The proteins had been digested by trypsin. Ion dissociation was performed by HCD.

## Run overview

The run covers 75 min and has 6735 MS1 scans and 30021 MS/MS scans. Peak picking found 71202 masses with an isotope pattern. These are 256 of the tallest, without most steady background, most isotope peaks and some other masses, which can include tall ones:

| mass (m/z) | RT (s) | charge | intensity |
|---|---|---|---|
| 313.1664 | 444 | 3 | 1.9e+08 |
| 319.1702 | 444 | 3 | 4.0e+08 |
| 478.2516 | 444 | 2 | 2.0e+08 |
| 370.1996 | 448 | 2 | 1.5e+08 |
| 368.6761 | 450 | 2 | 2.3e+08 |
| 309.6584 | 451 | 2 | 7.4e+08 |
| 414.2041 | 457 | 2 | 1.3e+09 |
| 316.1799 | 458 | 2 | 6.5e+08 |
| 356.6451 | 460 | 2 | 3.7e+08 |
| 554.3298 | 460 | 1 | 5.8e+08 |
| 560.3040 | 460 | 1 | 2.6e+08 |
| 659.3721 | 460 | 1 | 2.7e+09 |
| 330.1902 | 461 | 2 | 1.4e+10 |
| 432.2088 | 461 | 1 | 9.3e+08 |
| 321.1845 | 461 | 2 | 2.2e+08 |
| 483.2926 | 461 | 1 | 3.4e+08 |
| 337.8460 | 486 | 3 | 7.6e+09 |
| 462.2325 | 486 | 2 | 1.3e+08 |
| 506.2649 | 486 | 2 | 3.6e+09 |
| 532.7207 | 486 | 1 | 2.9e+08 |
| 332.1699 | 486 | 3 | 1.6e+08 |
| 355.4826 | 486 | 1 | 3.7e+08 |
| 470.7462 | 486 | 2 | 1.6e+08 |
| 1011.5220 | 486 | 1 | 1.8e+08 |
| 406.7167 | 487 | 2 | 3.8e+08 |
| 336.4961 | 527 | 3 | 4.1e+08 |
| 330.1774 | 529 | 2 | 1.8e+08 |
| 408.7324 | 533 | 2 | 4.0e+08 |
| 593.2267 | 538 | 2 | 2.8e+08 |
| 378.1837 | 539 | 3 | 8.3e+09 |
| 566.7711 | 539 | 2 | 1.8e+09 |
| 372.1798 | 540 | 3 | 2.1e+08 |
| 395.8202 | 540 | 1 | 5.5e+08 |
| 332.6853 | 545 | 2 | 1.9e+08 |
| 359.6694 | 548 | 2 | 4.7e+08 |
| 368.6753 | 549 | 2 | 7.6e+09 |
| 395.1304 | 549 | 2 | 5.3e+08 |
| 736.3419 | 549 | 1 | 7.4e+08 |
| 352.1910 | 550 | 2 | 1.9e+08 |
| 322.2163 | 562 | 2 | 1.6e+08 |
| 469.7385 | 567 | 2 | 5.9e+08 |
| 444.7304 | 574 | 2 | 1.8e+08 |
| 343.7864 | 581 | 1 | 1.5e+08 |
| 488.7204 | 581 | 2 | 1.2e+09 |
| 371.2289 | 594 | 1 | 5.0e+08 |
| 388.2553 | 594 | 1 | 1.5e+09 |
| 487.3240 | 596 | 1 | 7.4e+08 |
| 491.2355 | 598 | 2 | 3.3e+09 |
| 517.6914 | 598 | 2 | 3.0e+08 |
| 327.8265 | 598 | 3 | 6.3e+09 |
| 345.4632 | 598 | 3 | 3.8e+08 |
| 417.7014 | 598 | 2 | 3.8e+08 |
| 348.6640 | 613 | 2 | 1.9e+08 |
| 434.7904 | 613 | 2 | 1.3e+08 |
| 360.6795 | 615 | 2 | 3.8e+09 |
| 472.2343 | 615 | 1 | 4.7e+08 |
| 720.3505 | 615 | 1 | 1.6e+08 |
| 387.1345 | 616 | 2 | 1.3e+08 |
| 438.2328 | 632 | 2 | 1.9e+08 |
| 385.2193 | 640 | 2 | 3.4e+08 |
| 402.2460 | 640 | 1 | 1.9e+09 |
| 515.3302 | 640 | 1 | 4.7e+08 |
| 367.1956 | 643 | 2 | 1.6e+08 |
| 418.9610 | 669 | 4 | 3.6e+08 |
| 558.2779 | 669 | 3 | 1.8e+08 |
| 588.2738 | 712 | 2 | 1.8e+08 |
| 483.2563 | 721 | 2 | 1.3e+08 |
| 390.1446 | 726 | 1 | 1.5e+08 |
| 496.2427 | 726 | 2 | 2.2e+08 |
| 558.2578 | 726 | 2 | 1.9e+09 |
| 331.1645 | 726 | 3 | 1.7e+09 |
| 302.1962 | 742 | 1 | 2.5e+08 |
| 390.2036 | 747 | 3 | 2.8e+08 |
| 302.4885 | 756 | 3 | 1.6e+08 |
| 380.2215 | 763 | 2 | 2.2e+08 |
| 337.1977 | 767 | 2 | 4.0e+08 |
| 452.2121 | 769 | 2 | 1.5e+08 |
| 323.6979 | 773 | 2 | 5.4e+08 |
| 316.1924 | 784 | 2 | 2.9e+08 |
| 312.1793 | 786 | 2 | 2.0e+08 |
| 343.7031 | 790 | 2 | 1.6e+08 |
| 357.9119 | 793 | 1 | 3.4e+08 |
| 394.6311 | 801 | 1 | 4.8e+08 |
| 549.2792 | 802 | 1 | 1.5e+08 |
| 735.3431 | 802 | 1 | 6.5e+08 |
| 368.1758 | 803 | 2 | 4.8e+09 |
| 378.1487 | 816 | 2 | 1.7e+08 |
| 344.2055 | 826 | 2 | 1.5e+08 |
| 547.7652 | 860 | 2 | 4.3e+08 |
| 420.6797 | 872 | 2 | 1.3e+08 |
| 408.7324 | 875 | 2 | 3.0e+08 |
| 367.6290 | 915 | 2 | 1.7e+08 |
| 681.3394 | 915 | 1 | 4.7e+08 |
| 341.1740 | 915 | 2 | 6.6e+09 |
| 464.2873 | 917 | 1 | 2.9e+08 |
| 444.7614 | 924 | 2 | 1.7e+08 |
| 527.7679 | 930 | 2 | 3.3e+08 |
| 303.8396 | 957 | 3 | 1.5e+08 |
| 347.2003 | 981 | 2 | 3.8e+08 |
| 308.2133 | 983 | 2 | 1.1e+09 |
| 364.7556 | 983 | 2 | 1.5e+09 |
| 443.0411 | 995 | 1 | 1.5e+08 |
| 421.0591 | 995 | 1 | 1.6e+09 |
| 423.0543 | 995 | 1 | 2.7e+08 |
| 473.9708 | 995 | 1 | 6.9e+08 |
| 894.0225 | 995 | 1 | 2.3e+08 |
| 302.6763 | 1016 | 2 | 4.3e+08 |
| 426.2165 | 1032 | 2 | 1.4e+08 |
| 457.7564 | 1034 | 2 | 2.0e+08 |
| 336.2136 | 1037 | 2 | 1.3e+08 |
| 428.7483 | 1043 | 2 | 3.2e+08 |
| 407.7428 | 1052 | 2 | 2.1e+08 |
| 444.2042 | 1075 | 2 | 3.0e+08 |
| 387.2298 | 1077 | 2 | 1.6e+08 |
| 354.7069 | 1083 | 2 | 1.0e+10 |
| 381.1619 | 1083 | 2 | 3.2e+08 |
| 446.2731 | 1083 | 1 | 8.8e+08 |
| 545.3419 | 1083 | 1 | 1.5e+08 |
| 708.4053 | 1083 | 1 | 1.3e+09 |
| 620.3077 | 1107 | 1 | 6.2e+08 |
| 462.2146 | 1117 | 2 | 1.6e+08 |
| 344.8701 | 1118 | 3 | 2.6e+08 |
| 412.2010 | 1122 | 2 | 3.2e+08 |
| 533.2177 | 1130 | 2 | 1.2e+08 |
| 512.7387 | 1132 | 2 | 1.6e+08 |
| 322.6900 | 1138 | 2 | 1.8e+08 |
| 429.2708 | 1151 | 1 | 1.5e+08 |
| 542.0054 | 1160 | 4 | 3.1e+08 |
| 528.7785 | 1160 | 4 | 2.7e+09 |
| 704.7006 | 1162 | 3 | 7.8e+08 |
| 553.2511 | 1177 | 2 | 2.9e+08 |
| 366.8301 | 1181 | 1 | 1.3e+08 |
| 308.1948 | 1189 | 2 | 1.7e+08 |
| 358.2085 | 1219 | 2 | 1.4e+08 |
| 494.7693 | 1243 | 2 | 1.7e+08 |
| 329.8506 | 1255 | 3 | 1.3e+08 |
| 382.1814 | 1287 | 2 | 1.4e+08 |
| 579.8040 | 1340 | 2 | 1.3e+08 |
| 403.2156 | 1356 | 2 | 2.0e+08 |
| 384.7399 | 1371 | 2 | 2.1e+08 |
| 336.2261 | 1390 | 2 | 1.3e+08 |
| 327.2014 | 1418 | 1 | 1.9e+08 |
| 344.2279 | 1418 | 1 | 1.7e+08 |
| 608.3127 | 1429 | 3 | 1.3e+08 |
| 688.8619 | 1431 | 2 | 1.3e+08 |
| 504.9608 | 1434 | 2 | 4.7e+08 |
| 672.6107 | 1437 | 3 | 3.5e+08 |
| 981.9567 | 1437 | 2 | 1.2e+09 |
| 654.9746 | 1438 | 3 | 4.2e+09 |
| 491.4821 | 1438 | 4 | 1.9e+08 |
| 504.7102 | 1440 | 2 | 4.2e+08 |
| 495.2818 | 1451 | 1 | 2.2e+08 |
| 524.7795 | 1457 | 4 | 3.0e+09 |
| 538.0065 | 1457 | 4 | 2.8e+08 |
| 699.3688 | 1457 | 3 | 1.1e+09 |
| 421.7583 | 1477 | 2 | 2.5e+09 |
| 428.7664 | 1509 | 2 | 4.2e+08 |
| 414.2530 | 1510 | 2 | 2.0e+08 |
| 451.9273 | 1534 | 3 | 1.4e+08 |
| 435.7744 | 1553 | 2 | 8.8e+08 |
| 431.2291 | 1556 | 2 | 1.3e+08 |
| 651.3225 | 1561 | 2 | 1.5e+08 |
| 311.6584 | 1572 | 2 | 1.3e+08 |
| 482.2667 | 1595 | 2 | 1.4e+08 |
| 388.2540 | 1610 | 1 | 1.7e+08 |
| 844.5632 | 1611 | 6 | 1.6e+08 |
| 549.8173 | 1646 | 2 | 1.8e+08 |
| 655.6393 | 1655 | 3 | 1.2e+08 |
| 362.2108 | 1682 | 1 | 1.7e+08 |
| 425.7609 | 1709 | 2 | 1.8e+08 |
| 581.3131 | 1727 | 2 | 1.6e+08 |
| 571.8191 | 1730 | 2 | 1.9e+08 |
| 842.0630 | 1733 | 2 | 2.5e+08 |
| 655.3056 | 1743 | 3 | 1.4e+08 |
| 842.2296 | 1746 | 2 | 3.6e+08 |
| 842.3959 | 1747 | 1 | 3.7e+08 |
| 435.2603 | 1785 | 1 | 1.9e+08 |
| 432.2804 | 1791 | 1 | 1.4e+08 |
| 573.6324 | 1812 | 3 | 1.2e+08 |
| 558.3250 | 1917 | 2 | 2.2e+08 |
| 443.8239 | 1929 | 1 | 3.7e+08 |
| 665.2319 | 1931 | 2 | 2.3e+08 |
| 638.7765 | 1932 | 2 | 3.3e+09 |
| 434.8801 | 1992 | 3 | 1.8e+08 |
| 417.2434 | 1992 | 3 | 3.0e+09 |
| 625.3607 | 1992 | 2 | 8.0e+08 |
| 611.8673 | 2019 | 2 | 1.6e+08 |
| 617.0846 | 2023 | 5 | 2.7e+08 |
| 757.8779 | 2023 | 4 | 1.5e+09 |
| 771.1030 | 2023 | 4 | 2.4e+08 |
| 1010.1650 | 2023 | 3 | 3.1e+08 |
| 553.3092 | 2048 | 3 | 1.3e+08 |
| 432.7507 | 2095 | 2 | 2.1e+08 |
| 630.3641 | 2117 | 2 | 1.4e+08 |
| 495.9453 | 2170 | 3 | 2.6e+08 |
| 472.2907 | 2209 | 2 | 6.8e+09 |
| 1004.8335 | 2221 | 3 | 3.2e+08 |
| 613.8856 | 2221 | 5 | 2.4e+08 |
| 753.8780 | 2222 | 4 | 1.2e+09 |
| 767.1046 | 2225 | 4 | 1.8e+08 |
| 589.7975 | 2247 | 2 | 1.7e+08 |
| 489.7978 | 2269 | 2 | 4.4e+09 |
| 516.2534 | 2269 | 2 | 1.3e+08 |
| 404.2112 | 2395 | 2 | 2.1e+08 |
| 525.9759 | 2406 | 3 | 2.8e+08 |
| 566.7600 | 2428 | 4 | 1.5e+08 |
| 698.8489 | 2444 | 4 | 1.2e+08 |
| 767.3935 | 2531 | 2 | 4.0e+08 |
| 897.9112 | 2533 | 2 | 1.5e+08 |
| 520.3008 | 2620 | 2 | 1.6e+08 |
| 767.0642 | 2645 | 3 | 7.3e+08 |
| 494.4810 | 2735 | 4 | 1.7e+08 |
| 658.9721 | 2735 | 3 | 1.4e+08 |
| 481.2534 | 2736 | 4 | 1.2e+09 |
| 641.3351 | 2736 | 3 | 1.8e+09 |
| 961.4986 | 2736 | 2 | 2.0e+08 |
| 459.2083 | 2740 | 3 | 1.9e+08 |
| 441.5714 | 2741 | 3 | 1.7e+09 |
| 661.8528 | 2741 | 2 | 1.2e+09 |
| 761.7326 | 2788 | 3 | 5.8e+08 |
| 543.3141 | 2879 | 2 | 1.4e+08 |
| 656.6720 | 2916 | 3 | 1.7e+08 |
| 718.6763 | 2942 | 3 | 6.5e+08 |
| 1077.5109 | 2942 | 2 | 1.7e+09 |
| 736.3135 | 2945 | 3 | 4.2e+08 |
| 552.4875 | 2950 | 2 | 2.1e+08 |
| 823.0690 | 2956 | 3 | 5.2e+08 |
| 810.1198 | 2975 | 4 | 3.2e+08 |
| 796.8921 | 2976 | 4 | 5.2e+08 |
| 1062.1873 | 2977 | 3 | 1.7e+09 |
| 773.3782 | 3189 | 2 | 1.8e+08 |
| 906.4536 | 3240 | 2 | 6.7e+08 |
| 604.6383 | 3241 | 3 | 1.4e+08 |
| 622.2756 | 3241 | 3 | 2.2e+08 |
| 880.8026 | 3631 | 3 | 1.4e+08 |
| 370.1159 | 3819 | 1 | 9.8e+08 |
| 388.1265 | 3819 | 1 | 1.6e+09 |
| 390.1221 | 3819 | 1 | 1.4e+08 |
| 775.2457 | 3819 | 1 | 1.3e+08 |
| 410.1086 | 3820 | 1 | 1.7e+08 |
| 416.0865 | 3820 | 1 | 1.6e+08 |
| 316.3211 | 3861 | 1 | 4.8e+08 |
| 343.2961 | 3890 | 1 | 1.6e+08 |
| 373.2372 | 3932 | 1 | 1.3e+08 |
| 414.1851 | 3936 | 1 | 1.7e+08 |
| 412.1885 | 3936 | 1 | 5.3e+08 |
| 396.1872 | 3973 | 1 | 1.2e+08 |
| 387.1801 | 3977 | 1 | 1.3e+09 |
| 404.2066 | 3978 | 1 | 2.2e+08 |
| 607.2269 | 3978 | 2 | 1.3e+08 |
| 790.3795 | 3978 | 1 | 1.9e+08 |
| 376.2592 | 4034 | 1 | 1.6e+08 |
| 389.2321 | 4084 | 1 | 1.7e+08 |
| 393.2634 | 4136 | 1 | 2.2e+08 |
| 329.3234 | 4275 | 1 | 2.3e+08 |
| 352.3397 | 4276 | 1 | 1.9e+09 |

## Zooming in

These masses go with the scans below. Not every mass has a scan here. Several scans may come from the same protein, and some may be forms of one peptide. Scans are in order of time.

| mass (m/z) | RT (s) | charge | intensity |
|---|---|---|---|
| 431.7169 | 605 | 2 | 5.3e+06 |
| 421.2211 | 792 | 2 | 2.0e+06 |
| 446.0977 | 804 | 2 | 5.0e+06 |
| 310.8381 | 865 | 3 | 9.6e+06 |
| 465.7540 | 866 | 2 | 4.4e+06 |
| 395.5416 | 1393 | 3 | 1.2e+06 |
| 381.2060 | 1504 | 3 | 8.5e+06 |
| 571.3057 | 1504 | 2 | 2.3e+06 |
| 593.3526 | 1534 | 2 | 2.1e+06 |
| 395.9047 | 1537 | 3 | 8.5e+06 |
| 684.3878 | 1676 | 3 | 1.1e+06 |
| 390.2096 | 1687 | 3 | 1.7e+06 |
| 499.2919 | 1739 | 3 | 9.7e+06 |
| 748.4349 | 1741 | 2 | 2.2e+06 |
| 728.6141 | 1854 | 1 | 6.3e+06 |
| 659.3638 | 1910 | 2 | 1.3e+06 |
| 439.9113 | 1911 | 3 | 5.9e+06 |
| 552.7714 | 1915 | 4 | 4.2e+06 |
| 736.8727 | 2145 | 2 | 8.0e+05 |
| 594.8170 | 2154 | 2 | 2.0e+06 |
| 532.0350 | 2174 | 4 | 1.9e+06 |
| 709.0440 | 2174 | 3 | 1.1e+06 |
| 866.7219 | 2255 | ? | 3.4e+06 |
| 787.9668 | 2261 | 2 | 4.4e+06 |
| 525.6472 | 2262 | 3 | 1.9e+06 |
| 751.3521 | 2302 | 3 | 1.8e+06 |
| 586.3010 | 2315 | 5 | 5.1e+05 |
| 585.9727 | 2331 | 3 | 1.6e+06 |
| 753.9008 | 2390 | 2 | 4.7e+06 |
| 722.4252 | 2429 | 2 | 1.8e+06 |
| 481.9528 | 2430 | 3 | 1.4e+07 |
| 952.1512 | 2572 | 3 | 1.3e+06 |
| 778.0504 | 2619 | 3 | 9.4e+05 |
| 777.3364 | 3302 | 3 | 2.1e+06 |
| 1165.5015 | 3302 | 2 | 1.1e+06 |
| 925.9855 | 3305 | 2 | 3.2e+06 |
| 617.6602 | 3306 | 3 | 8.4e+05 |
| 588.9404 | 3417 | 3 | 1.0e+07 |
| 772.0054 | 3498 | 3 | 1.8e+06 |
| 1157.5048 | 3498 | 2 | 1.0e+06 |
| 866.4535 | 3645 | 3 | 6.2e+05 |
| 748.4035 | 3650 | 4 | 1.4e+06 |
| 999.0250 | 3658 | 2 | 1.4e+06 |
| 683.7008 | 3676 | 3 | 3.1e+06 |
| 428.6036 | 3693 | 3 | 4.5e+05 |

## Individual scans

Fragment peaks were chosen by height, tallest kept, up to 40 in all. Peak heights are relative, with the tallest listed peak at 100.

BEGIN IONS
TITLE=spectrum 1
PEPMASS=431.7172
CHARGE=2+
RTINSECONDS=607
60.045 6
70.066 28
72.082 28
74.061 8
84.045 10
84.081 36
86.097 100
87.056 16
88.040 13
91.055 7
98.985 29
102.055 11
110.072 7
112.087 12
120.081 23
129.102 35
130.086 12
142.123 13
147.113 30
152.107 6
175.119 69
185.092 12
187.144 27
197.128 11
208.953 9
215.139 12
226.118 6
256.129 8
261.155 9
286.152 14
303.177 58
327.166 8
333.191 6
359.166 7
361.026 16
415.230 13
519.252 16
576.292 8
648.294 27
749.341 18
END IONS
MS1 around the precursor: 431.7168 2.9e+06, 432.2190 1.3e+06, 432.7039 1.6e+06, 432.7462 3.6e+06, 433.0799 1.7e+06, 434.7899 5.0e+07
Marked peaks:
ion	m/z
imm. L/I	86.10
y1	175.12
y2	303.18
a2	187.14
y5	648.29
y6	749.34
y4	519.25
y2-NH3	286.15
imm. D	88.04
b2	215.14
imm. R-NH3	112.09
imm. E	102.06
b2-H2O	197.13
imm. E-H2O	84.05
imm. T	74.06
Leading candidate: LTETDQR
P(correct): 99%
Could also be: none close

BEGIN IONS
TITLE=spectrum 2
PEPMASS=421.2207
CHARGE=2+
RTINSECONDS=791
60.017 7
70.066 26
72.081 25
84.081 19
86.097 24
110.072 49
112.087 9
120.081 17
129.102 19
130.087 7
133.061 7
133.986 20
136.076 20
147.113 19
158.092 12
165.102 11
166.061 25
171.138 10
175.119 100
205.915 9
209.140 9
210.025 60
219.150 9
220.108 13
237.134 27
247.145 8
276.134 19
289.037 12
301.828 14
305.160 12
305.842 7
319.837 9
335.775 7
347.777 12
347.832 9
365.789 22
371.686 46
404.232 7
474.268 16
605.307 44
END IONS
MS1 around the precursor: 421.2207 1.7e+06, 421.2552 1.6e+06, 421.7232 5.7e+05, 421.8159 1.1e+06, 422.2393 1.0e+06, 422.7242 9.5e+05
Marked peaks:
ion	m/z
y1	175.12
imm. H	110.07
y6++	371.69
y5	605.31
b2	237.13
imm. V	72.08
y4	474.27
y1-NH3	158.09
a2	209.14
imm. R-NH3	112.09
Leading candidate: VHMEVAR
P(correct): 99%
Could also be: none close

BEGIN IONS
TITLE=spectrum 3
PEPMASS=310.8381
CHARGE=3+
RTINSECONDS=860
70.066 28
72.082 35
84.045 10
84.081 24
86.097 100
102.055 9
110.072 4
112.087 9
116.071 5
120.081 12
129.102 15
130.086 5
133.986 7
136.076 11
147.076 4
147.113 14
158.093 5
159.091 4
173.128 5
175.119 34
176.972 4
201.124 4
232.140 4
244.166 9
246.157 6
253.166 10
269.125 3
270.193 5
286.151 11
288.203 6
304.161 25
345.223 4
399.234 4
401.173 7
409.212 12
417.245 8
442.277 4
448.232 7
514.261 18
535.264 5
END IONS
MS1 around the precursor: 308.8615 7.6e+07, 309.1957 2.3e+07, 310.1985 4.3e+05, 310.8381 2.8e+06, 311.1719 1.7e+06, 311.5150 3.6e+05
Marked peaks:
ion	m/z
imm. L/I	86.10
y1	175.12
y2	304.16
b4	514.26
y6++	409.21
y2-H2O	286.15
b2-NH3	253.17
imm. E-H2O	84.05
imm. E	102.06
imm. R-NH3	112.09
y3	417.25
y1-NH3	158.09
b2	270.19
b3	399.23
Leading candidate: LREDLER
P(correct): 90%
Could also be: none close

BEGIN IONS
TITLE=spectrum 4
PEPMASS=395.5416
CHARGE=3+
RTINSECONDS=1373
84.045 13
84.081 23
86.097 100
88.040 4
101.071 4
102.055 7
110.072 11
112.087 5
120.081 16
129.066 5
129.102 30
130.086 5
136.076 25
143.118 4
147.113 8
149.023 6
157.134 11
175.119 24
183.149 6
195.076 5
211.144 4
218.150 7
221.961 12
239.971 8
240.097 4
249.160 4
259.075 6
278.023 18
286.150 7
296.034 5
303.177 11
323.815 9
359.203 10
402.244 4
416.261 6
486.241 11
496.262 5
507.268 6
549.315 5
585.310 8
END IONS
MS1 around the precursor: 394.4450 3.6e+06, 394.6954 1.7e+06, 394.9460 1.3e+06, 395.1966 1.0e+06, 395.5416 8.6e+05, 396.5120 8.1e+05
Marked peaks:
ion	m/z
imm. L/I	86.10
y1	175.12
imm. E-H2O	84.05
imm. H	110.07
y4	486.24
y5	585.31
a1	102.06
b2-H2O	259.08
imm. R-NH3	112.09
Leading candidate: EM(+15.99)LPLVSSHR
P(correct): 90%
Could also be: none close

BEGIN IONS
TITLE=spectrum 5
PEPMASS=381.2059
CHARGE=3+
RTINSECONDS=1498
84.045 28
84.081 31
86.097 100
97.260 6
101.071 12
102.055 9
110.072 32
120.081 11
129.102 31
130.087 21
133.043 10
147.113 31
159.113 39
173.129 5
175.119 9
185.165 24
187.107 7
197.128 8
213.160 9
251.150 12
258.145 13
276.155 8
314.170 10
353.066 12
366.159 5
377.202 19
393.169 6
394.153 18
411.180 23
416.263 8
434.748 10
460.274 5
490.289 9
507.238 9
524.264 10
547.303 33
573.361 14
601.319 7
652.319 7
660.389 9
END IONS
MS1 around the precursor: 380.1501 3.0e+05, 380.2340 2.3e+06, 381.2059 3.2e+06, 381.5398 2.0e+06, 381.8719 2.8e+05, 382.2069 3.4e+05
Marked peaks:
ion	m/z
imm. L/I	86.10
imm. H	110.07
imm. K-NH3	84.08
y1	147.11
y1-H2O	129.10
imm. E-H2O	84.05
b3	411.18
y1-NH3	130.09
y3	377.20
y2-H2O	258.15
internal LH	251.15
imm. Q	101.07
b4	524.26
y7++	434.75
a1	133.04
imm. E	102.06
y4	490.29
y2	276.16
b5	652.32
y5-NH3	601.32
b3-H2O	393.17
Leading candidate: C(+57.02)LHLQLTEK
P(correct): 99%
Could also be: none close

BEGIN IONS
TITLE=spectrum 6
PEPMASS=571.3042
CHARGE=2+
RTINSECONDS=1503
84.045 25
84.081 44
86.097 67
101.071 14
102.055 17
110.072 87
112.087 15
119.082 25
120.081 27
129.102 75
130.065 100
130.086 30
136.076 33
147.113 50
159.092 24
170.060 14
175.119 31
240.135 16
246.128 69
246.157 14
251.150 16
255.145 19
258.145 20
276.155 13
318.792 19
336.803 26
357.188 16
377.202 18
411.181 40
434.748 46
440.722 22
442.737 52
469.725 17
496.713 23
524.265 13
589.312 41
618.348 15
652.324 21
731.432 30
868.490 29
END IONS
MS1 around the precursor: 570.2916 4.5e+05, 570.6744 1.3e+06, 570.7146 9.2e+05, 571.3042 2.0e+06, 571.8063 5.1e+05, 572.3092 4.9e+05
The same neutral mass as scan 5, at another charge and at about the same time. Shared peaks include that scan's b3, b4, b5, y1, y2, y3 and y7++.
Marked peaks:
ion	m/z
imm. H	110.07
y1-H2O	129.10
a2	246.13
imm. L/I	86.10
y1	147.11
y7++	434.75
imm. K-NH3	84.08
b3	411.18
y6	731.43
y1-NH3	130.09
y7	868.49
imm. E-H2O	84.05
b5	652.32
y2-H2O	258.15
y3	377.20
imm. E	102.06
internal LH	251.15
y5	618.35
imm. Q	101.07
y2	276.16
b4	524.27
Leading candidate: C(+57.02)LHLQLTEK
P(correct): 99%
Could also be: none close

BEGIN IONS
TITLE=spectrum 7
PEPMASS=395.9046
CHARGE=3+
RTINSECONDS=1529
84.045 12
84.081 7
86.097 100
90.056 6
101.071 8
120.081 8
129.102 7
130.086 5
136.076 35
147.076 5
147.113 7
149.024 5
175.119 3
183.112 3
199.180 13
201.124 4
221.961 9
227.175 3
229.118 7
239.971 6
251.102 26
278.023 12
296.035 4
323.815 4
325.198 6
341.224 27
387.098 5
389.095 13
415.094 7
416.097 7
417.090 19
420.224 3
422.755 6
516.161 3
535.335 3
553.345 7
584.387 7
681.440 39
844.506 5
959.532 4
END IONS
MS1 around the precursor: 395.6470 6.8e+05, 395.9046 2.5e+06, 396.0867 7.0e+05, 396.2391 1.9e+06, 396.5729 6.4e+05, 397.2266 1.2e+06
Marked peaks:
ion	m/z
imm. L/I	86.10
y6	681.44
imm. Y	136.08
y6++	341.22
a2	199.18
y5	584.39
y1	147.11
internal LD	229.12
imm. K-NH3	84.08
y1-H2O	129.10
y7++	422.76
internal PGR(+14.02)	325.20
y1-NH3	130.09
y7	844.51
internal LD-CO	201.12
y8	959.53
internal PGR(+14.02)PL	535.34
b2	227.18
Leading candidate: ILDYPGR(+14.02)PLK
P(correct): 85%
Could also be: none close

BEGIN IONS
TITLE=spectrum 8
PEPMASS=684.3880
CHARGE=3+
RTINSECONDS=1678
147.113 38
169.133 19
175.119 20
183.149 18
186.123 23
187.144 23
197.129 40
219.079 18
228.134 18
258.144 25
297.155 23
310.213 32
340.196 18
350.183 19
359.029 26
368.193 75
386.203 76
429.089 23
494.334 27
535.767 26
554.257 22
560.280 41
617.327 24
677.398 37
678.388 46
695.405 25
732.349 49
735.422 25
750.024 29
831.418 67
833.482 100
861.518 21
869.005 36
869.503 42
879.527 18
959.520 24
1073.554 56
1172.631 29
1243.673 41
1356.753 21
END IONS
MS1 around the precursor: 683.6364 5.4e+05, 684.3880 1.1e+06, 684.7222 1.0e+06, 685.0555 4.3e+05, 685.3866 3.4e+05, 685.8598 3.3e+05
Marked peaks: none made
Leading candidate: unidentified

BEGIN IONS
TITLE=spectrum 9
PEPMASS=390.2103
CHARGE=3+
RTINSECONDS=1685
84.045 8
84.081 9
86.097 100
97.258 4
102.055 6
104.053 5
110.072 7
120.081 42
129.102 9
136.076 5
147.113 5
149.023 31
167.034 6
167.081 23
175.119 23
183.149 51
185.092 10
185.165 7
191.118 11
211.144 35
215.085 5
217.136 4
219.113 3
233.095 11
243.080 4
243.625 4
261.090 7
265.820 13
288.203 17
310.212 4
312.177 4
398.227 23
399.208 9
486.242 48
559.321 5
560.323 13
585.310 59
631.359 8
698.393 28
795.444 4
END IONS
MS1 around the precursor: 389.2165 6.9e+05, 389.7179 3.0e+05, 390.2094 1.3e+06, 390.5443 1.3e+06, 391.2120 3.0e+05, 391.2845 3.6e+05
Relative to scan 4, the neutral mass is about 15.99 Da lighter. The peaks in common include scan 4's y1, y4 and y5.
Marked peaks:
ion	m/z
imm. L/I	86.10
y5	585.31
internal LP-CO	183.15
y4	486.24
internal LP	211.14
y6	698.39
y1	175.12
y7++	398.23
y7+++	265.82
a2	233.10
y3	399.21
imm. E-H2O	84.05
b2	261.09
imm. H	110.07
a1	102.06
imm. M	104.05
y2	312.18
b2-H2O	243.08
y4++	243.63
y7	795.44
internal PLV	310.21
Leading candidate: EMLPLVSSHR
P(correct): 99%
Could also be: none close

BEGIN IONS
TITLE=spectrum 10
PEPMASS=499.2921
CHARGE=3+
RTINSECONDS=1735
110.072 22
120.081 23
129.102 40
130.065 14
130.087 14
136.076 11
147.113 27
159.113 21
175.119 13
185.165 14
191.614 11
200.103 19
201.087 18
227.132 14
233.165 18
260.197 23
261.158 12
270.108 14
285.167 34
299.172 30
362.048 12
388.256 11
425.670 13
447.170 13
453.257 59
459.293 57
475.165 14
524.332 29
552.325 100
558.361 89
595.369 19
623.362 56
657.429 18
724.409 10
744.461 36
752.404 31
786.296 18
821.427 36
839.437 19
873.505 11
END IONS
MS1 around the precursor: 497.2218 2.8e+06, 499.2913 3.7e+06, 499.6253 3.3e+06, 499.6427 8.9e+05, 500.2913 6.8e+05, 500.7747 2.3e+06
Marked peaks:
ion	m/z
b5	552.33
y5	558.36
b4	453.26
y4	459.29
b6	623.36
y1-H2O	129.10
y7	744.46
b8-H2O	821.43
b2	285.17
b7	752.40
internal VAQ	299.17
a5	524.33
y1	147.11
y2	260.20
b8	839.44
a6	595.37
internal AQ	200.10
y6	657.43
internal AE	201.09
y1-NH3	130.09
b4++	227.13
b3++	191.61
y8	873.51
y3	388.26
a7	724.41
Leading candidate: RQPAVAESVVAQIK
P(correct): 99%
Could also be: none close

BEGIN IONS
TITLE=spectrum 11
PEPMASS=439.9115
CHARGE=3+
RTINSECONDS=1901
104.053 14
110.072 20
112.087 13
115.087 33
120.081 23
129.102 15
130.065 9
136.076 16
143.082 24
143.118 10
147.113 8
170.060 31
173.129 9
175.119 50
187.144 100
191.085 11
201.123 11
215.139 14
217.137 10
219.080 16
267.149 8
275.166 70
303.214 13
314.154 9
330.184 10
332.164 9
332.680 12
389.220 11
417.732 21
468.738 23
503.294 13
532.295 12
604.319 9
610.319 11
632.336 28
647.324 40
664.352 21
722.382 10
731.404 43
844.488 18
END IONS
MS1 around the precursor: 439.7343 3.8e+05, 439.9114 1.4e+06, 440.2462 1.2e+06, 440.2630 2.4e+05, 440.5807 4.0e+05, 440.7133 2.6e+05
Marked peaks:
ion	m/z
y1	175.12
y6	731.40
a2	115.09
y5	632.34
b2	143.08
y7	844.49
imm. M	104.05
imm. R-NH3	112.09
y4	503.29
y2	303.21
internal LSM	332.16
internal LSM-H2O	314.15
Leading candidate: AALSMIVQ(+0.98)AEKR
P(correct): 99%
Could also be: none close

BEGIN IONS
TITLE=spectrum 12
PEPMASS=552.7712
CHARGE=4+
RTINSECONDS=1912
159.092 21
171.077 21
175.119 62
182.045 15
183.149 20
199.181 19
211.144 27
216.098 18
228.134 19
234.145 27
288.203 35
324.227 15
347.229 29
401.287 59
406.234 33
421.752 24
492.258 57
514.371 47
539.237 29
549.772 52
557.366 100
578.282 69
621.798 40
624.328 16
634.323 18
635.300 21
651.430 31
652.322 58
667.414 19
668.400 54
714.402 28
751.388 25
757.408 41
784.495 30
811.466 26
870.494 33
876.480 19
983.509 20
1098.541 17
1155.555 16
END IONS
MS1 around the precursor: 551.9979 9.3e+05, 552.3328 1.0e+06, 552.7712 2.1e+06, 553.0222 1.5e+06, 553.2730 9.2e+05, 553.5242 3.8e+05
Marked peaks:
ion	m/z
y10++	578.28
y1	175.12
y3	401.29
b6	652.32
y8++	492.26
y9++	549.77
y4	514.37
y11++	621.80
y2	288.20
y6++	406.23
y5	651.43
b5	539.24
y6	811.47
b7	751.39
imm. W	159.09
y8	983.51
internal NT	216.10
y9	1098.54
y10	1155.56
a6	624.33
Leading candidate: WGHSAIVNTSGN(+0.98)GDC(+57.02)HIILR
P(correct): 99%
Could also be: none close

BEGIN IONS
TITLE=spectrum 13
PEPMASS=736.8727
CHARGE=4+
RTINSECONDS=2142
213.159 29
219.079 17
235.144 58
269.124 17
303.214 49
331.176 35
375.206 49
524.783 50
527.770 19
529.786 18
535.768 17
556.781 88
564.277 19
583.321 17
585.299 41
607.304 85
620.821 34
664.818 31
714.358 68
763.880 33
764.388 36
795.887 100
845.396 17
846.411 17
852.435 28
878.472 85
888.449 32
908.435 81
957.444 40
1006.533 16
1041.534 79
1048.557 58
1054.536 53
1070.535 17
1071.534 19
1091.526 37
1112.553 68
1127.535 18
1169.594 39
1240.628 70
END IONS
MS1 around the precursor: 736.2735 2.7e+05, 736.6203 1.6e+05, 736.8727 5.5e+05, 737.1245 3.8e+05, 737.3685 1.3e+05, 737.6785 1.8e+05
Marked peaks:
ion	m/z
y13++	795.89
y9++	556.78
y10++	607.30
b9	878.47
b10	1041.53
b12	1240.63
y9	1112.55
y12++	714.36
y9-CH4SO	1048.56
y9-CH4SO++	524.78
y2	303.21
b11++	585.30
b11	1169.59
y13-CH4SO++ isotope	764.39
b12++	620.82
y13-CH4SO++	763.88
y11++	664.82
b2	213.16
y14++	852.44
y6	845.40
Leading candidate: IVGIHTEGAYQAIYVDTPGLHM(+15.99)EEKR selected as M+1
P(correct): 85%
Could also be: none close

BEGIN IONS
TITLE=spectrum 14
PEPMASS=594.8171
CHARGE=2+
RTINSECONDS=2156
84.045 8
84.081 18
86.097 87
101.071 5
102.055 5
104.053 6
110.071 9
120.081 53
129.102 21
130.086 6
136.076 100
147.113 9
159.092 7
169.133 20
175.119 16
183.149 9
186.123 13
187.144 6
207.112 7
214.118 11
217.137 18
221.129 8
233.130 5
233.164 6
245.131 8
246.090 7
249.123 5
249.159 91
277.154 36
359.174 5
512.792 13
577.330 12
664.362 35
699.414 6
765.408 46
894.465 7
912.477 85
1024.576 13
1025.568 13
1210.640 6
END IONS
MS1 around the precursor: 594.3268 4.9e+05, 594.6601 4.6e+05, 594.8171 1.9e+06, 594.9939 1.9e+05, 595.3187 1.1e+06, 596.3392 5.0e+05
Marked peaks:
ion	m/z
imm. Y	136.08
a2	249.16
imm. L/I	86.10
y8	912.48
imm. F	120.08
y7	765.41
b2	277.15
y6	664.36
y1	175.12
y9	1025.57
y5	577.33
internal FT-CO	221.13
y8-H2O	894.47
internal FT	249.12
Leading candidate: YLFTSSTLTR
P(correct): 99%
Could also be: none close

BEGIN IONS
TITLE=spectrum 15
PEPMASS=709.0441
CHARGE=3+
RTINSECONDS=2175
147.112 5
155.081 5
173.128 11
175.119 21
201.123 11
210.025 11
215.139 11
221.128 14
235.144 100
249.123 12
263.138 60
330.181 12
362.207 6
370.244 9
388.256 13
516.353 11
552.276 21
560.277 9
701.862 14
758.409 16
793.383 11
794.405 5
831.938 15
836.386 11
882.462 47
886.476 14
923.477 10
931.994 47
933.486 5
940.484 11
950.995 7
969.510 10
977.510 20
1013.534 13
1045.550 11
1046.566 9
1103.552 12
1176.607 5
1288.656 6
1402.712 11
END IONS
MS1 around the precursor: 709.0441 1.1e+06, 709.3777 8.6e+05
Marked peaks:
ion	m/z
a2	235.14
b2	263.14
y17++	931.99
y16++	882.46
y14++	758.41
y15++	831.94
y13++	701.86
internal TF-CO	221.13
y4	388.26
y18++	1013.53
internal TF	249.12
y10	1045.55
internal VT	201.12
y5	516.35
y13	1402.71
internal VT-CO	173.13
y17-NH3++	923.48
y4-H2O	370.24
y12	1288.66
b3	362.21
y1	147.11
Leading candidate: VYVTFLNDKDEDAVKAGIK
P(correct): 99%
Could also be: none close

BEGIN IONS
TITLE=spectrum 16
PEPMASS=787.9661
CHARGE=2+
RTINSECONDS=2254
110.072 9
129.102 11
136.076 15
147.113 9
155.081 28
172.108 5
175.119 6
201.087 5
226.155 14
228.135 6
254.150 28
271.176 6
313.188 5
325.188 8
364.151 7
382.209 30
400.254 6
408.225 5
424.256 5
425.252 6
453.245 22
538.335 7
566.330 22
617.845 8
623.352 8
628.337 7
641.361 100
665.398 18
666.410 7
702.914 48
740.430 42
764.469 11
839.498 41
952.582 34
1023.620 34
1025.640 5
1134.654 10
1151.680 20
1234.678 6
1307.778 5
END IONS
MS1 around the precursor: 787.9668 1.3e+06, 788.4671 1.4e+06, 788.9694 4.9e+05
Marked peaks:
ion	m/z
y7	641.36
y15++	702.91
y8	740.43
y9	839.50
y10	952.58
y11	1023.62
internal PGVQ	382.21
internal PGV	254.15
internal PG	155.08
internal PGVQA	453.25
internal PGVQAL	566.33
y12	1151.68
y1-H2O	129.10
y12-NH3	1134.65
y1	147.11
b4	325.19
b7	623.35
internal VQ	228.14
y4	400.25
b5	424.26
internal QAL	313.19
y14	1307.78
Leading candidate: VAPGVQALVVPGSGPVK
P(correct): 99%
Could also be: none close

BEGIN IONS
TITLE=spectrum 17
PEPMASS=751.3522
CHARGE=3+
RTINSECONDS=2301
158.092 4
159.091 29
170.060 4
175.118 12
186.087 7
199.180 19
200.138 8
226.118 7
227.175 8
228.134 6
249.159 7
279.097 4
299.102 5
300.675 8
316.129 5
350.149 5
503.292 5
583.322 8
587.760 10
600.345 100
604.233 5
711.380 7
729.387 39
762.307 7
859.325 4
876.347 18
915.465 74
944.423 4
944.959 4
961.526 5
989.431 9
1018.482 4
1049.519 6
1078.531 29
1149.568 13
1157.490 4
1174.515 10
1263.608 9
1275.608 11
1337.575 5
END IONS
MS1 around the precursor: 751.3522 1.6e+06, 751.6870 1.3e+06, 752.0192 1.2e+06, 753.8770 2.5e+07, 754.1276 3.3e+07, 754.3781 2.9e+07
Marked peaks:
ion	m/z
y5	600.35
y7	915.47
y6	729.39
y8	1078.53
imm. W	159.09
b8	876.35
y9	1149.57
y1	175.12
b11	1174.52
b11++	587.76
b9	989.43
y10	1263.61
y5++	300.68
internal NL-CO	200.14
y5-NH3	583.32
b7	762.31
b2-H2O	226.12
internal AN	186.09
y6-H2O	711.38
internal NL	228.13
internal WE	316.13
y4	503.29
b5	604.23
b12	1337.58
internal YW	350.15
b8-NH3	859.33
y1-NH3	158.09
b11-NH3	1157.49
Leading candidate: DKCEQSANLNAYWEPNTLR
P(correct): 99%
Could also be: none close

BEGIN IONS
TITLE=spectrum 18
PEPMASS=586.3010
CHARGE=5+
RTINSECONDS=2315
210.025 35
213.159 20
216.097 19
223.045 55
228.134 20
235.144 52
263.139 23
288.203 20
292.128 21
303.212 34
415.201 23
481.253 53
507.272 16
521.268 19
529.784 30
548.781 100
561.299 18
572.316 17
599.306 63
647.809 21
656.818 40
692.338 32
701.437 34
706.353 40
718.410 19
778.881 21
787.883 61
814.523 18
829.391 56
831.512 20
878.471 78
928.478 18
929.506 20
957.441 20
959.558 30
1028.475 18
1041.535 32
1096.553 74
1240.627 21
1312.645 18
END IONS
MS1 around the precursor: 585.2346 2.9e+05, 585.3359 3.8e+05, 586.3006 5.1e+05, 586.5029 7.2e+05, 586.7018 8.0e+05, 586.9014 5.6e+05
Marked peaks:
ion	m/z
y9++	548.78
b9	878.47
y9	1096.55
y10++	599.31
y13++	787.88
y6	829.39
internal YV-CO	235.14
y12++	706.35
y11++	656.82
y2	303.21
b10	1041.54
y5	692.34
internal YV	263.14
y6++	415.20
internal YQ	292.13
b12	1240.63
y13-H2O++	778.88
y11-H2O++	647.81
b2	213.16
b10++	521.27
y4	561.30
Leading candidate: IVGIHTEGAYQAIYVDTPGLHMEEKR
P(correct): 99%
Could also be: none close

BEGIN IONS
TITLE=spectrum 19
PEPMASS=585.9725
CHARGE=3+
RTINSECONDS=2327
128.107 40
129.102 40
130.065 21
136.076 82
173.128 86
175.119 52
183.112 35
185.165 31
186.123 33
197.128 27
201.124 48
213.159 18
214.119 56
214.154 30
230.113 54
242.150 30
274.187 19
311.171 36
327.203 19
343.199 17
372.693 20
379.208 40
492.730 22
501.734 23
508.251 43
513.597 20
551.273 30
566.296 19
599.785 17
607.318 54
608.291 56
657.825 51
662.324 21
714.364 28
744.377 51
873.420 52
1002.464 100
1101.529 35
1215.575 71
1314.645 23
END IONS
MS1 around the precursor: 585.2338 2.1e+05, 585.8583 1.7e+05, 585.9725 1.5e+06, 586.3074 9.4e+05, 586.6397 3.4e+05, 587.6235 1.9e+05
Marked peaks:
ion	m/z
y8	1002.46
a2	173.13
y10	1215.58
internal VN	214.12
y10++	608.29
y5	607.32
internal TQ	230.11
y1	175.12
y7	873.42
y11++	657.83
y6	744.38
b2	201.12
y4	508.25
y3	379.21
b3-H2O	311.17
b2-H2O	183.11
y9	1101.53
internal VN-CO	186.12
internal LV-CO	185.17
internal QL-CO	214.15
internal QL	242.15
y9++	551.27
y12++	714.36
y8++	501.73
y11	1314.65
y8-H2O++	492.73
y6++	372.69
internal LVN	327.20
b10-H2O++	566.30
internal LV	213.16
internal TQL	343.20
Leading candidate: VTQLVNVEEHVEGFR
P(correct): 99%
Could also be: none close

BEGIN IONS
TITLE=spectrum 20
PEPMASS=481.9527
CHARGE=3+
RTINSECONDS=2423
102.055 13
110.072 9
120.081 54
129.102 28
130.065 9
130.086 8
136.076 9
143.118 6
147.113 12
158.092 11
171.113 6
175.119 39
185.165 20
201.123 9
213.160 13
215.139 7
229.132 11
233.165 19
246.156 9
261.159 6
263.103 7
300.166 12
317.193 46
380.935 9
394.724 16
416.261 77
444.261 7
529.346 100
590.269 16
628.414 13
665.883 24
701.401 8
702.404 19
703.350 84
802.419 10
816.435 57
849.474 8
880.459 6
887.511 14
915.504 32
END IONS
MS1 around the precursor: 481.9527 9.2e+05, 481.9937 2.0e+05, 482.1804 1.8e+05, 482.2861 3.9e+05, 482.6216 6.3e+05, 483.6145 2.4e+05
Marked peaks:
ion	m/z
y5	529.35
b6	703.35
y4	416.26
b7	816.44
imm. F	120.08
y3	317.19
y1	175.12
b8	915.50
y12++	665.88
internal LV-CO	185.17
a8	887.51
y6	628.41
internal LV	213.16
y3-NH3	300.17
y1-NH3	158.09
y2-NH3	229.13
y2	246.16
y12+++	444.26
internal FD	263.10
b2	171.11
a2	143.12
Leading candidate: IGNRFDLVLVAAR
P(correct): 99%
Could also be: none close

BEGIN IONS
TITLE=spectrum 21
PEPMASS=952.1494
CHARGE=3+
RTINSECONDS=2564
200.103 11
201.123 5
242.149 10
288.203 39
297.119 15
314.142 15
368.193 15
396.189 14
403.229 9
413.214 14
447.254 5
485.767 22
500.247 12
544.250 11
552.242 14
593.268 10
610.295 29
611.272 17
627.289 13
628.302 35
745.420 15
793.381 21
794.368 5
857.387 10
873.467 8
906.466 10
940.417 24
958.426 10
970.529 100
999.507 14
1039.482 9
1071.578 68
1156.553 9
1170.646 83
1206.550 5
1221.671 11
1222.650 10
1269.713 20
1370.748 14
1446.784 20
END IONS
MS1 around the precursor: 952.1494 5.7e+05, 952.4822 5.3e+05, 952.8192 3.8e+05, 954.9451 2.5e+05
Marked peaks:
ion	m/z
y8	970.53
y10	1170.65
y9	1071.58
y2	288.20
b6	628.30
b6-H2O	610.30
y8++	485.77
y11	1269.71
b6-NH3	611.27
y6	745.42
b3	314.14
b3-NH3	297.12
b4	413.21
y19-NH3++	999.51
b4-NH3	396.19
y12	1370.75
b5	500.25
internal PFGGGQ	544.25
b2	200.10
internal QI	242.15
y3	403.23
y7	873.47
internal TV	201.12
Leading candidate: QANVSQPDTPFGGGQTVVTPQTQIDLR
P(correct): 99%
Could also be: none close

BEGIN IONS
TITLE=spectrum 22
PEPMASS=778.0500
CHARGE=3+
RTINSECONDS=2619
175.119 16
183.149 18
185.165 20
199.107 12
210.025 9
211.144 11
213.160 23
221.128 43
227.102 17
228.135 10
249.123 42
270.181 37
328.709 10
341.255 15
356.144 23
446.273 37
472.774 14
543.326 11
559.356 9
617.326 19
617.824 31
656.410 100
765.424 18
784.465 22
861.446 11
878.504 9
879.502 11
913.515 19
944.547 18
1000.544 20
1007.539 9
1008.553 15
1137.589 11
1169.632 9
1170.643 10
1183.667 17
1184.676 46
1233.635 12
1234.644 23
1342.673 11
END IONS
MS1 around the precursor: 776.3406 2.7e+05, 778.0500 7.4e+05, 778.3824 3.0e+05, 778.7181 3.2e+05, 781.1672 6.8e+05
Marked peaks:
ion	m/z
y6	656.41
y4	446.27
y7	784.47
y9	1000.54
y8	913.52
y12	1342.67
y6++	328.71
y5	559.36
Leading candidate: FDGNAC(+57.02)VILNNNSEQPIGTRI
P(correct): 90%
Could also be: none close

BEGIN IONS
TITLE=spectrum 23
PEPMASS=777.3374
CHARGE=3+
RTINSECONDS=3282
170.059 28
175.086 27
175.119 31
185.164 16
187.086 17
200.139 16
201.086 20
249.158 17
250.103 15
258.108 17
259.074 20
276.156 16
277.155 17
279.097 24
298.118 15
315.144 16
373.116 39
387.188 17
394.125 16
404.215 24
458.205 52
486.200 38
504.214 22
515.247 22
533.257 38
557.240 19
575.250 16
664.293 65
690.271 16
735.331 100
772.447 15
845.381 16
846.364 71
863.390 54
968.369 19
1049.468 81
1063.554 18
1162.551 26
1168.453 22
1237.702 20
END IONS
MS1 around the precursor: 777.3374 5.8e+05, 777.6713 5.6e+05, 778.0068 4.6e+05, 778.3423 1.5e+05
Marked peaks:
ion	m/z
y6	735.33
y8	1049.47
y7-NH3	846.36
y5	664.29
y7	863.39
b3-H2O	373.12
b4-H2O	486.20
y4	533.26
y9	1162.55
y3	404.22
internal DY	279.10
b10	1168.45
y4-H2O	515.25
b4	504.21
internal AE	201.09
b2-H2O	259.07
b5-H2O	557.24
b8	968.37
y3-NH3	387.19
internal EQ	258.11
y2	276.16
b5	575.25
internal WQ	315.14
internal DYD	394.13
b6	690.27
y7-H2O	845.38
Leading candidate: EM(+15.99)NIADYDAELWQAMEQEK
P(correct): 99%
Could also be: none close

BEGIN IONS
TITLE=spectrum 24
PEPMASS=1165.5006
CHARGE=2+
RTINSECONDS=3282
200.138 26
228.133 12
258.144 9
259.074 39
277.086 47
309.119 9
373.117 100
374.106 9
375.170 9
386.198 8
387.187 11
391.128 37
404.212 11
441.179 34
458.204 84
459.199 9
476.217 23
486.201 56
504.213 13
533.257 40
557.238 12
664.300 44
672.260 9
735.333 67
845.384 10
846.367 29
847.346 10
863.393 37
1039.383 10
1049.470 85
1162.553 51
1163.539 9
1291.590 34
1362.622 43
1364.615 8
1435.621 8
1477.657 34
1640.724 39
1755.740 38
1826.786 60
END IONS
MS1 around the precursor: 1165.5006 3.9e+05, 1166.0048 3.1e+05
The same neutral mass as scan 23, at another charge and at about the same time. The peaks in common include that scan's b4, y3, y4, y5, y6, y7, y8 and y9.
Marked peaks:
ion	m/z
b3-H2O	373.12
y8	1049.47
y6	735.33
y15	1826.79
b4-H2O	486.20
y9	1162.55
b2	277.09
y5	664.30
y11	1362.62
y4	533.26
y13	1640.72
b2-H2O	259.07
y14	1755.74
y7	863.39
b3	391.13
y10	1291.59
y12	1477.66
y7-NH3	846.37
internal NI-CO	200.14
a4	476.22
b4	504.21
internal NI	228.13
b5-H2O	557.24
y3-NH3	387.19
y3	404.21
y7-H2O	845.38
internal M(+15.99)NI	375.17
b6-H2O	672.26
y2-H2O	258.14
b3-NH3	374.11
y3-H2O	386.20
Leading candidate: EM(+15.99)NIADYDAELWQAMEQEK
P(correct): 99%
Could also be: none close

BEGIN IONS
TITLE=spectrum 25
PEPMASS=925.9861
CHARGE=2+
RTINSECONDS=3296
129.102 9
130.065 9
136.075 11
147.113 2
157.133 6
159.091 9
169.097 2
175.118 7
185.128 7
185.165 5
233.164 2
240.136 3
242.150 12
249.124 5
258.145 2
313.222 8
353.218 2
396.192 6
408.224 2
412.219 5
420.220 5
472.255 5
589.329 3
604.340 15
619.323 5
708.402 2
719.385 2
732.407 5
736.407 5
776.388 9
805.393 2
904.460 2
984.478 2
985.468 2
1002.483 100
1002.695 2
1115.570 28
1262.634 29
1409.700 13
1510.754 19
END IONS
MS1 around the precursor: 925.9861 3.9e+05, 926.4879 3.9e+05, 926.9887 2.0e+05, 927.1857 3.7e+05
Marked peaks:
ion	m/z
y10	1002.48
y12	1262.63
y11	1115.57
y14	1510.75
y6	604.34
y13	1409.70
b3	242.15
y8	776.39
y1	175.12
b2	185.13
a2	157.13
internal TFF	396.19
y4	420.22
internal TF	249.12
b7	736.41
b6	589.33
a7	708.40
internal GVT	258.15
y10-H2O	984.48
Leading candidate: ALGVTFFLPEGDAISASR
P(correct): 99%
Could also be: none close

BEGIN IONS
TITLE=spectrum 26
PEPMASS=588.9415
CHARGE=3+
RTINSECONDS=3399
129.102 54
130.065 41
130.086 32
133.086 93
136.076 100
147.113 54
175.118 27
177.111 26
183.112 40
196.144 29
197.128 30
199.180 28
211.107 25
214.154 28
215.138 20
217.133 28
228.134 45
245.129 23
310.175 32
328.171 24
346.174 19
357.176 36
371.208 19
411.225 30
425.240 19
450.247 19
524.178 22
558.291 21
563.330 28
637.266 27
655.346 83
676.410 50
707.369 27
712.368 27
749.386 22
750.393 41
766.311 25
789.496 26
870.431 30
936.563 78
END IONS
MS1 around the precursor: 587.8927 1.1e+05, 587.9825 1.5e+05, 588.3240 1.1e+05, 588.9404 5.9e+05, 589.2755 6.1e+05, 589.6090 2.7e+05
Marked peaks:
ion	m/z
imm. Y	136.08
y5	655.35
y1-H2O	129.10
y1	147.11
b2	228.13
y1-NH3	130.09
y2	310.18
y3	411.23
b2-NH3	211.11
y4	558.29
internal FPT	346.17
Leading candidate: LNELLEFPTPFTYK, carrying an iron(III) ion in place of three protons (+52.911 Da) at an undetermined site
P(correct): 40%
Could also be: none close

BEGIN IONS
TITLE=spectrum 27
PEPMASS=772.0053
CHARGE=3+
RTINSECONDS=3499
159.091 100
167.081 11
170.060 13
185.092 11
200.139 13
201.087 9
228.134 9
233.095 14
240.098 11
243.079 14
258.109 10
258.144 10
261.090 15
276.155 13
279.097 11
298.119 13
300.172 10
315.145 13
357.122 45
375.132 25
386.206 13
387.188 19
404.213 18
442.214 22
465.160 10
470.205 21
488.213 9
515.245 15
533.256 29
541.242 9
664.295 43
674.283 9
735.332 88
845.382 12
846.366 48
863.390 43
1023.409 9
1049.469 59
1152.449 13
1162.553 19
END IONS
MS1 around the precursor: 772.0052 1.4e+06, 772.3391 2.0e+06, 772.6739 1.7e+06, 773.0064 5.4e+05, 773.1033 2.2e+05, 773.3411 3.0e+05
Relative to scan 24, this peptide measures about 15.99 Da lighter. The peaks in common include that scan's y3, y4, y5, y6, y7, y8 and y9. Moved by the same mass: that scan's b2 to 261.09, b3 to 375.13, b4 to 488.21.
Marked peaks:
ion	m/z
imm. W	159.09
y6	735.33
y8	1049.47
y7-NH3	846.37
b3-H2O	357.12
y7	863.39
y5	664.30
y4	533.26
b3	375.13
b4-H2O	470.21
y9	1162.55
y3-NH3	387.19
y3	404.21
b2	261.09
y4-H2O	515.25
b2-H2O	243.08
a2	233.10
b10	1152.45
y2	276.16
internal NI-CO	200.14
internal WQ	315.15
y3-H2O	386.21
y7-H2O	845.38
internal DY	279.10
internal EQ-H2O	240.10
internal ADYD	465.16
y2-H2O	258.14
internal EQ	258.11
internal LW	300.17
b9	1023.41
b5-H2O	541.24
b4	488.21
internal NI	228.13
b6	674.28
internal AE	201.09
Leading candidate: EMNIADYDAELWQAMEQEK
P(correct): 99%
Could also be: none close

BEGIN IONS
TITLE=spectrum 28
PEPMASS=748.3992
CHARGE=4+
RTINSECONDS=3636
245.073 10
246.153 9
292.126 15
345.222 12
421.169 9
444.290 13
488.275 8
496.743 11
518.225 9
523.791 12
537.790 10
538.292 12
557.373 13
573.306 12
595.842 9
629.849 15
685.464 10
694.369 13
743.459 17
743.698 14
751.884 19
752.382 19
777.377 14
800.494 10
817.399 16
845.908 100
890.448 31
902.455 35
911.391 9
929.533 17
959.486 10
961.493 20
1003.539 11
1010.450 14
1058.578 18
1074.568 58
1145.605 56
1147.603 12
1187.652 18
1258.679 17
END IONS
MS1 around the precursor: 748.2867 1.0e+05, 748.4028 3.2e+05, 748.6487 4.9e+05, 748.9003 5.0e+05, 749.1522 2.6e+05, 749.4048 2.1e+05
Marked peaks:
ion	m/z
y15++	845.91
b9	1074.57
y10	1145.61
y16++	902.46
b7	890.45
y13++ isotope	752.38
y13++	751.88
b10	1187.65
y9	1058.58
y11	1258.68
y8	929.53
y14++	817.40
b2	292.13
y11++	629.85
b6	777.38
y4	444.29
y5	557.37
y12++	694.37
y10++	573.31
b9++ isotope	538.29
y3	345.22
b8	1003.54
b9++	537.79
y6	685.46
internal DE	245.07
y7	800.49
b3	421.17
y2	246.15
Leading candidate: YQELKDIIAILGMDELSEEDKLVVAR
P(correct): 99%
Could also be: none close

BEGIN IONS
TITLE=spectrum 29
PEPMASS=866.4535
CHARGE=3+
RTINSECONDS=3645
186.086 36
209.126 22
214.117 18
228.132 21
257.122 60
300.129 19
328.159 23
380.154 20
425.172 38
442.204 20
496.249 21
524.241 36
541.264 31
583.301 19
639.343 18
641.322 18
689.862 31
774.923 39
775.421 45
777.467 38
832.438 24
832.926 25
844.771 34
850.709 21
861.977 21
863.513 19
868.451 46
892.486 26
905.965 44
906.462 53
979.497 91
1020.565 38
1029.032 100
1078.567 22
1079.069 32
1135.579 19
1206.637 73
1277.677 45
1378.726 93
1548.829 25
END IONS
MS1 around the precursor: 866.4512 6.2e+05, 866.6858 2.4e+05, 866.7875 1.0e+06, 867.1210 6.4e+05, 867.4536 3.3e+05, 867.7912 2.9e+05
Marked peaks:
ion	m/z
y19++	1029.03
y13	1378.73
y18++	979.50
y11	1206.64
y17++ isotope	906.46
y15++ isotope	775.42
y12	1277.68
y17++	905.97
y15++	774.92
y9	1020.57
y7	777.47
internal NA	186.09
b6-NH3	524.24
y13++	689.86
b6	541.26
y8	892.49
y15	1548.83
y16++	832.44
internal NI	228.13
internal NAN	300.13
y12++	639.34
Leading candidate: AGNANIVFFDGITAGEKDFSALIAR
P(correct): 90%
Could also be: none close

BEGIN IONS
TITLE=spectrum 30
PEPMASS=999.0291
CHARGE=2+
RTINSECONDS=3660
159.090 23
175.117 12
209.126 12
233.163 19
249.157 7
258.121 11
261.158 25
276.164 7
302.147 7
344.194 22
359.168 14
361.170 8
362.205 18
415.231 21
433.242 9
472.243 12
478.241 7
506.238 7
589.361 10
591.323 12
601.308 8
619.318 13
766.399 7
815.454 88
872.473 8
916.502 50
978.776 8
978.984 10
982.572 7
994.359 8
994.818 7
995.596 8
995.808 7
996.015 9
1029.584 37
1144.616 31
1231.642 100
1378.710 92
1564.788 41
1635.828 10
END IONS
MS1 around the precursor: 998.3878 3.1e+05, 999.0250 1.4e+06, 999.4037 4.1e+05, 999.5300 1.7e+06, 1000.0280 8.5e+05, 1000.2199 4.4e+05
Marked peaks:
ion	m/z
y11	1231.64
y12	1378.71
y7	815.45
y8	916.50
y13	1564.79
y9	1029.58
y10	1144.62
b2	261.16
imm. W	159.09
b3-H2O	344.19
b4-H2O	415.23
a2	233.16
b3	362.21
internal TAW	359.17
b5	619.32
a5	591.32
y1	175.12
internal AW	258.12
y14	1635.83
y5	589.36
b4	433.24
b5-H2O	601.31
internal FTAW	506.24
y2	276.16
Leading candidate: LFTAWFSDLTPETLVTR
P(correct): 90%
Could also be: none close

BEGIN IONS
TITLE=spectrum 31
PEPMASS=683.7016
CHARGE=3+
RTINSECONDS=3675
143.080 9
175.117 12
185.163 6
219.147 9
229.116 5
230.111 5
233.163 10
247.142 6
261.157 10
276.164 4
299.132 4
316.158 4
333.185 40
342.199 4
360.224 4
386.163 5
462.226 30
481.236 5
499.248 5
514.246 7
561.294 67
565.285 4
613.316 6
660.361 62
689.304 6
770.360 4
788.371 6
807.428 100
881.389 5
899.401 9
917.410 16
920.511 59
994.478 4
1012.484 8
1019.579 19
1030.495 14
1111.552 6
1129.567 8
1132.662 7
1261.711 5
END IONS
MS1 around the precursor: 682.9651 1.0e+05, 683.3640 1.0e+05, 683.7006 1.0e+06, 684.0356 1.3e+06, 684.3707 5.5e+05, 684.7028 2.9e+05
Marked peaks:
ion	m/z
y7	807.43
y5	561.29
y6	660.36
y8	920.51
y3	333.19
y4	462.23
y9	1019.58
b10	917.41
b11	1030.50
y1	175.12
internal IF-CO	233.16
internal IF	261.16
b10-H2O	899.40
internal FV-CO	219.15
b2	143.08
b11-H2O	1012.48
b12	1129.57
y10	1132.66
b8	689.30
internal FV	247.14
b9	788.37
b12-H2O	1111.55
b5-H2O	386.16
y11	1261.71
b6-H2O	499.25
b3	230.11
internal VE	229.12
b9-H2O	770.36
b4-H2O	299.13
y2	276.16
y3-NH3	316.16
internal VEL	342.20
internal VIF	360.22
Leading candidate: AASSSIGDVELVIFVVEGTR
P(correct): 99%
Could also be: none close

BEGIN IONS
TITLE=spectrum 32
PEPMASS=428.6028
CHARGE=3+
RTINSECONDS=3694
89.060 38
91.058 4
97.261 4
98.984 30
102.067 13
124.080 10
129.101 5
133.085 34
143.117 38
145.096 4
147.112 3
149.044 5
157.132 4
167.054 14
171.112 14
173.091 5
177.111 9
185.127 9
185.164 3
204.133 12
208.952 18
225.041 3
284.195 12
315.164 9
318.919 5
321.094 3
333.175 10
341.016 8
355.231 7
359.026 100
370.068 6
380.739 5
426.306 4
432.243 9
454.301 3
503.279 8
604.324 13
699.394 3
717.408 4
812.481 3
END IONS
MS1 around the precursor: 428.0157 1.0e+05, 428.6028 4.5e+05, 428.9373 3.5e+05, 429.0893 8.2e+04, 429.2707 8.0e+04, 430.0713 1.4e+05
Marked peaks:
ion	m/z
a2	143.12
b2	171.11
y6	604.32
y2	204.13
b3	284.20
y3	333.18
y4	432.24
y3-H2O	315.16
y5	503.28
b4	355.23
y1-H2O	129.10
y7	717.41
a5	426.31
b5	454.30
y8-H2O	812.48
y1	147.11
y7-H2O	699.39
Leading candidate: GLLAVLLTAVEGK
P(correct): 99%
Could also be: none close

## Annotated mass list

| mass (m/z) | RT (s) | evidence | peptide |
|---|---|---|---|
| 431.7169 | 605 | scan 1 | LTETDQR |
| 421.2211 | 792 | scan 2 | VHMEVAR |
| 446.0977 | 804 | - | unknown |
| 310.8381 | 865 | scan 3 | LREDLER |
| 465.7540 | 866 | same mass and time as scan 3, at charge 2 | LREDLER |
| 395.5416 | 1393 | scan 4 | EM(+15.99)LPLVSSHR |
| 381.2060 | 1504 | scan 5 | C(+57.02)LHLQLTEK |
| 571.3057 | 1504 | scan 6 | C(+57.02)LHLQLTEK |
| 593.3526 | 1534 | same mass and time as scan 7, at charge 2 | ILDYPGR(+14.02)PLK |
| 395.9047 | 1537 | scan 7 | ILDYPGR(+14.02)PLK |
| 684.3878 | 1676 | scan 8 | unknown |
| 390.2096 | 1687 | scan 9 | EMLPLVSSHR |
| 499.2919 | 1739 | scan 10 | RQPAVAESVVAQIK |
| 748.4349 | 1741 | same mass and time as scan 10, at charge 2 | RQPAVAESVVAQIK |
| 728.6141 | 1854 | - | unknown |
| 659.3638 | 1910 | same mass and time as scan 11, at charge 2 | AALSMIVQ(+0.98)AEKR |
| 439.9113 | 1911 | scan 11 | AALSMIVQ(+0.98)AEKR |
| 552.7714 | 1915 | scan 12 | WGHSAIVNTSGN(+0.98)GDC(+57.02)HIILR |
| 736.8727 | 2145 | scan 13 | IVGIHTEGAYQAIYVDTPGLHM(+15.99)EEKR selected as M+1 |
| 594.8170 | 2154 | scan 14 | YLFTSSTLTR |
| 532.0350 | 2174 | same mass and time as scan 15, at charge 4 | VYVTFLNDKDEDAVKAGIK |
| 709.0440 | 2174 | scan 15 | VYVTFLNDKDEDAVKAGIK |
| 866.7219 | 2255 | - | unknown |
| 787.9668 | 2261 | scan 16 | VAPGVQALVVPGSGPVK |
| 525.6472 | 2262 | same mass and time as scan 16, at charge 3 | VAPGVQALVVPGSGPVK |
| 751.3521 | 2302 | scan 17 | DKCEQSANLNAYWEPNTLR |
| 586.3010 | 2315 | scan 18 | IVGIHTEGAYQAIYVDTPGLHMEEKR |
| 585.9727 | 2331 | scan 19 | VTQLVNVEEHVEGFR |
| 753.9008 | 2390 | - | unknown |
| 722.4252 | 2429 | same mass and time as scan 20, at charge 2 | IGNRFDLVLVAAR |
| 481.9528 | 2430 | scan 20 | IGNRFDLVLVAAR |
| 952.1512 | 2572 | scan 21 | QANVSQPDTPFGGGQTVVTPQTQIDLR |
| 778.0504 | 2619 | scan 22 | FDGNAC(+57.02)VILNNNSEQPIGTRI |
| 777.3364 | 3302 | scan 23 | EM(+15.99)NIADYDAELWQAMEQEK |
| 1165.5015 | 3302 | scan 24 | EM(+15.99)NIADYDAELWQAMEQEK |
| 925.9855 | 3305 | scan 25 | ALGVTFFLPEGDAISASR |
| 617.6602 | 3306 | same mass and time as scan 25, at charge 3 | ALGVTFFLPEGDAISASR |
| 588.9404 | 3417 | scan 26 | LNELLEFPTPFTYK with an iron(III) ion in place of three protons (+52.911 Da) (unlocalised) (only a guess) |
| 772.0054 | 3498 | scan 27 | EMNIADYDAELWQAMEQEK |
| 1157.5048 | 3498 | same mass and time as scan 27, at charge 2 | EMNIADYDAELWQAMEQEK |
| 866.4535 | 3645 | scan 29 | AGNANIVFFDGITAGEKDFSALIAR |
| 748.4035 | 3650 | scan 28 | YQELKDIIAILGMDELSEEDKLVVAR |
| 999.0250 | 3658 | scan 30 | LFTAWFSDLTPETLVTR |
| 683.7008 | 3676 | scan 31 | AASSSIGDVELVIFVVEGTR |
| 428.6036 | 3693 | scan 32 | GLLAVLLTAVEGK |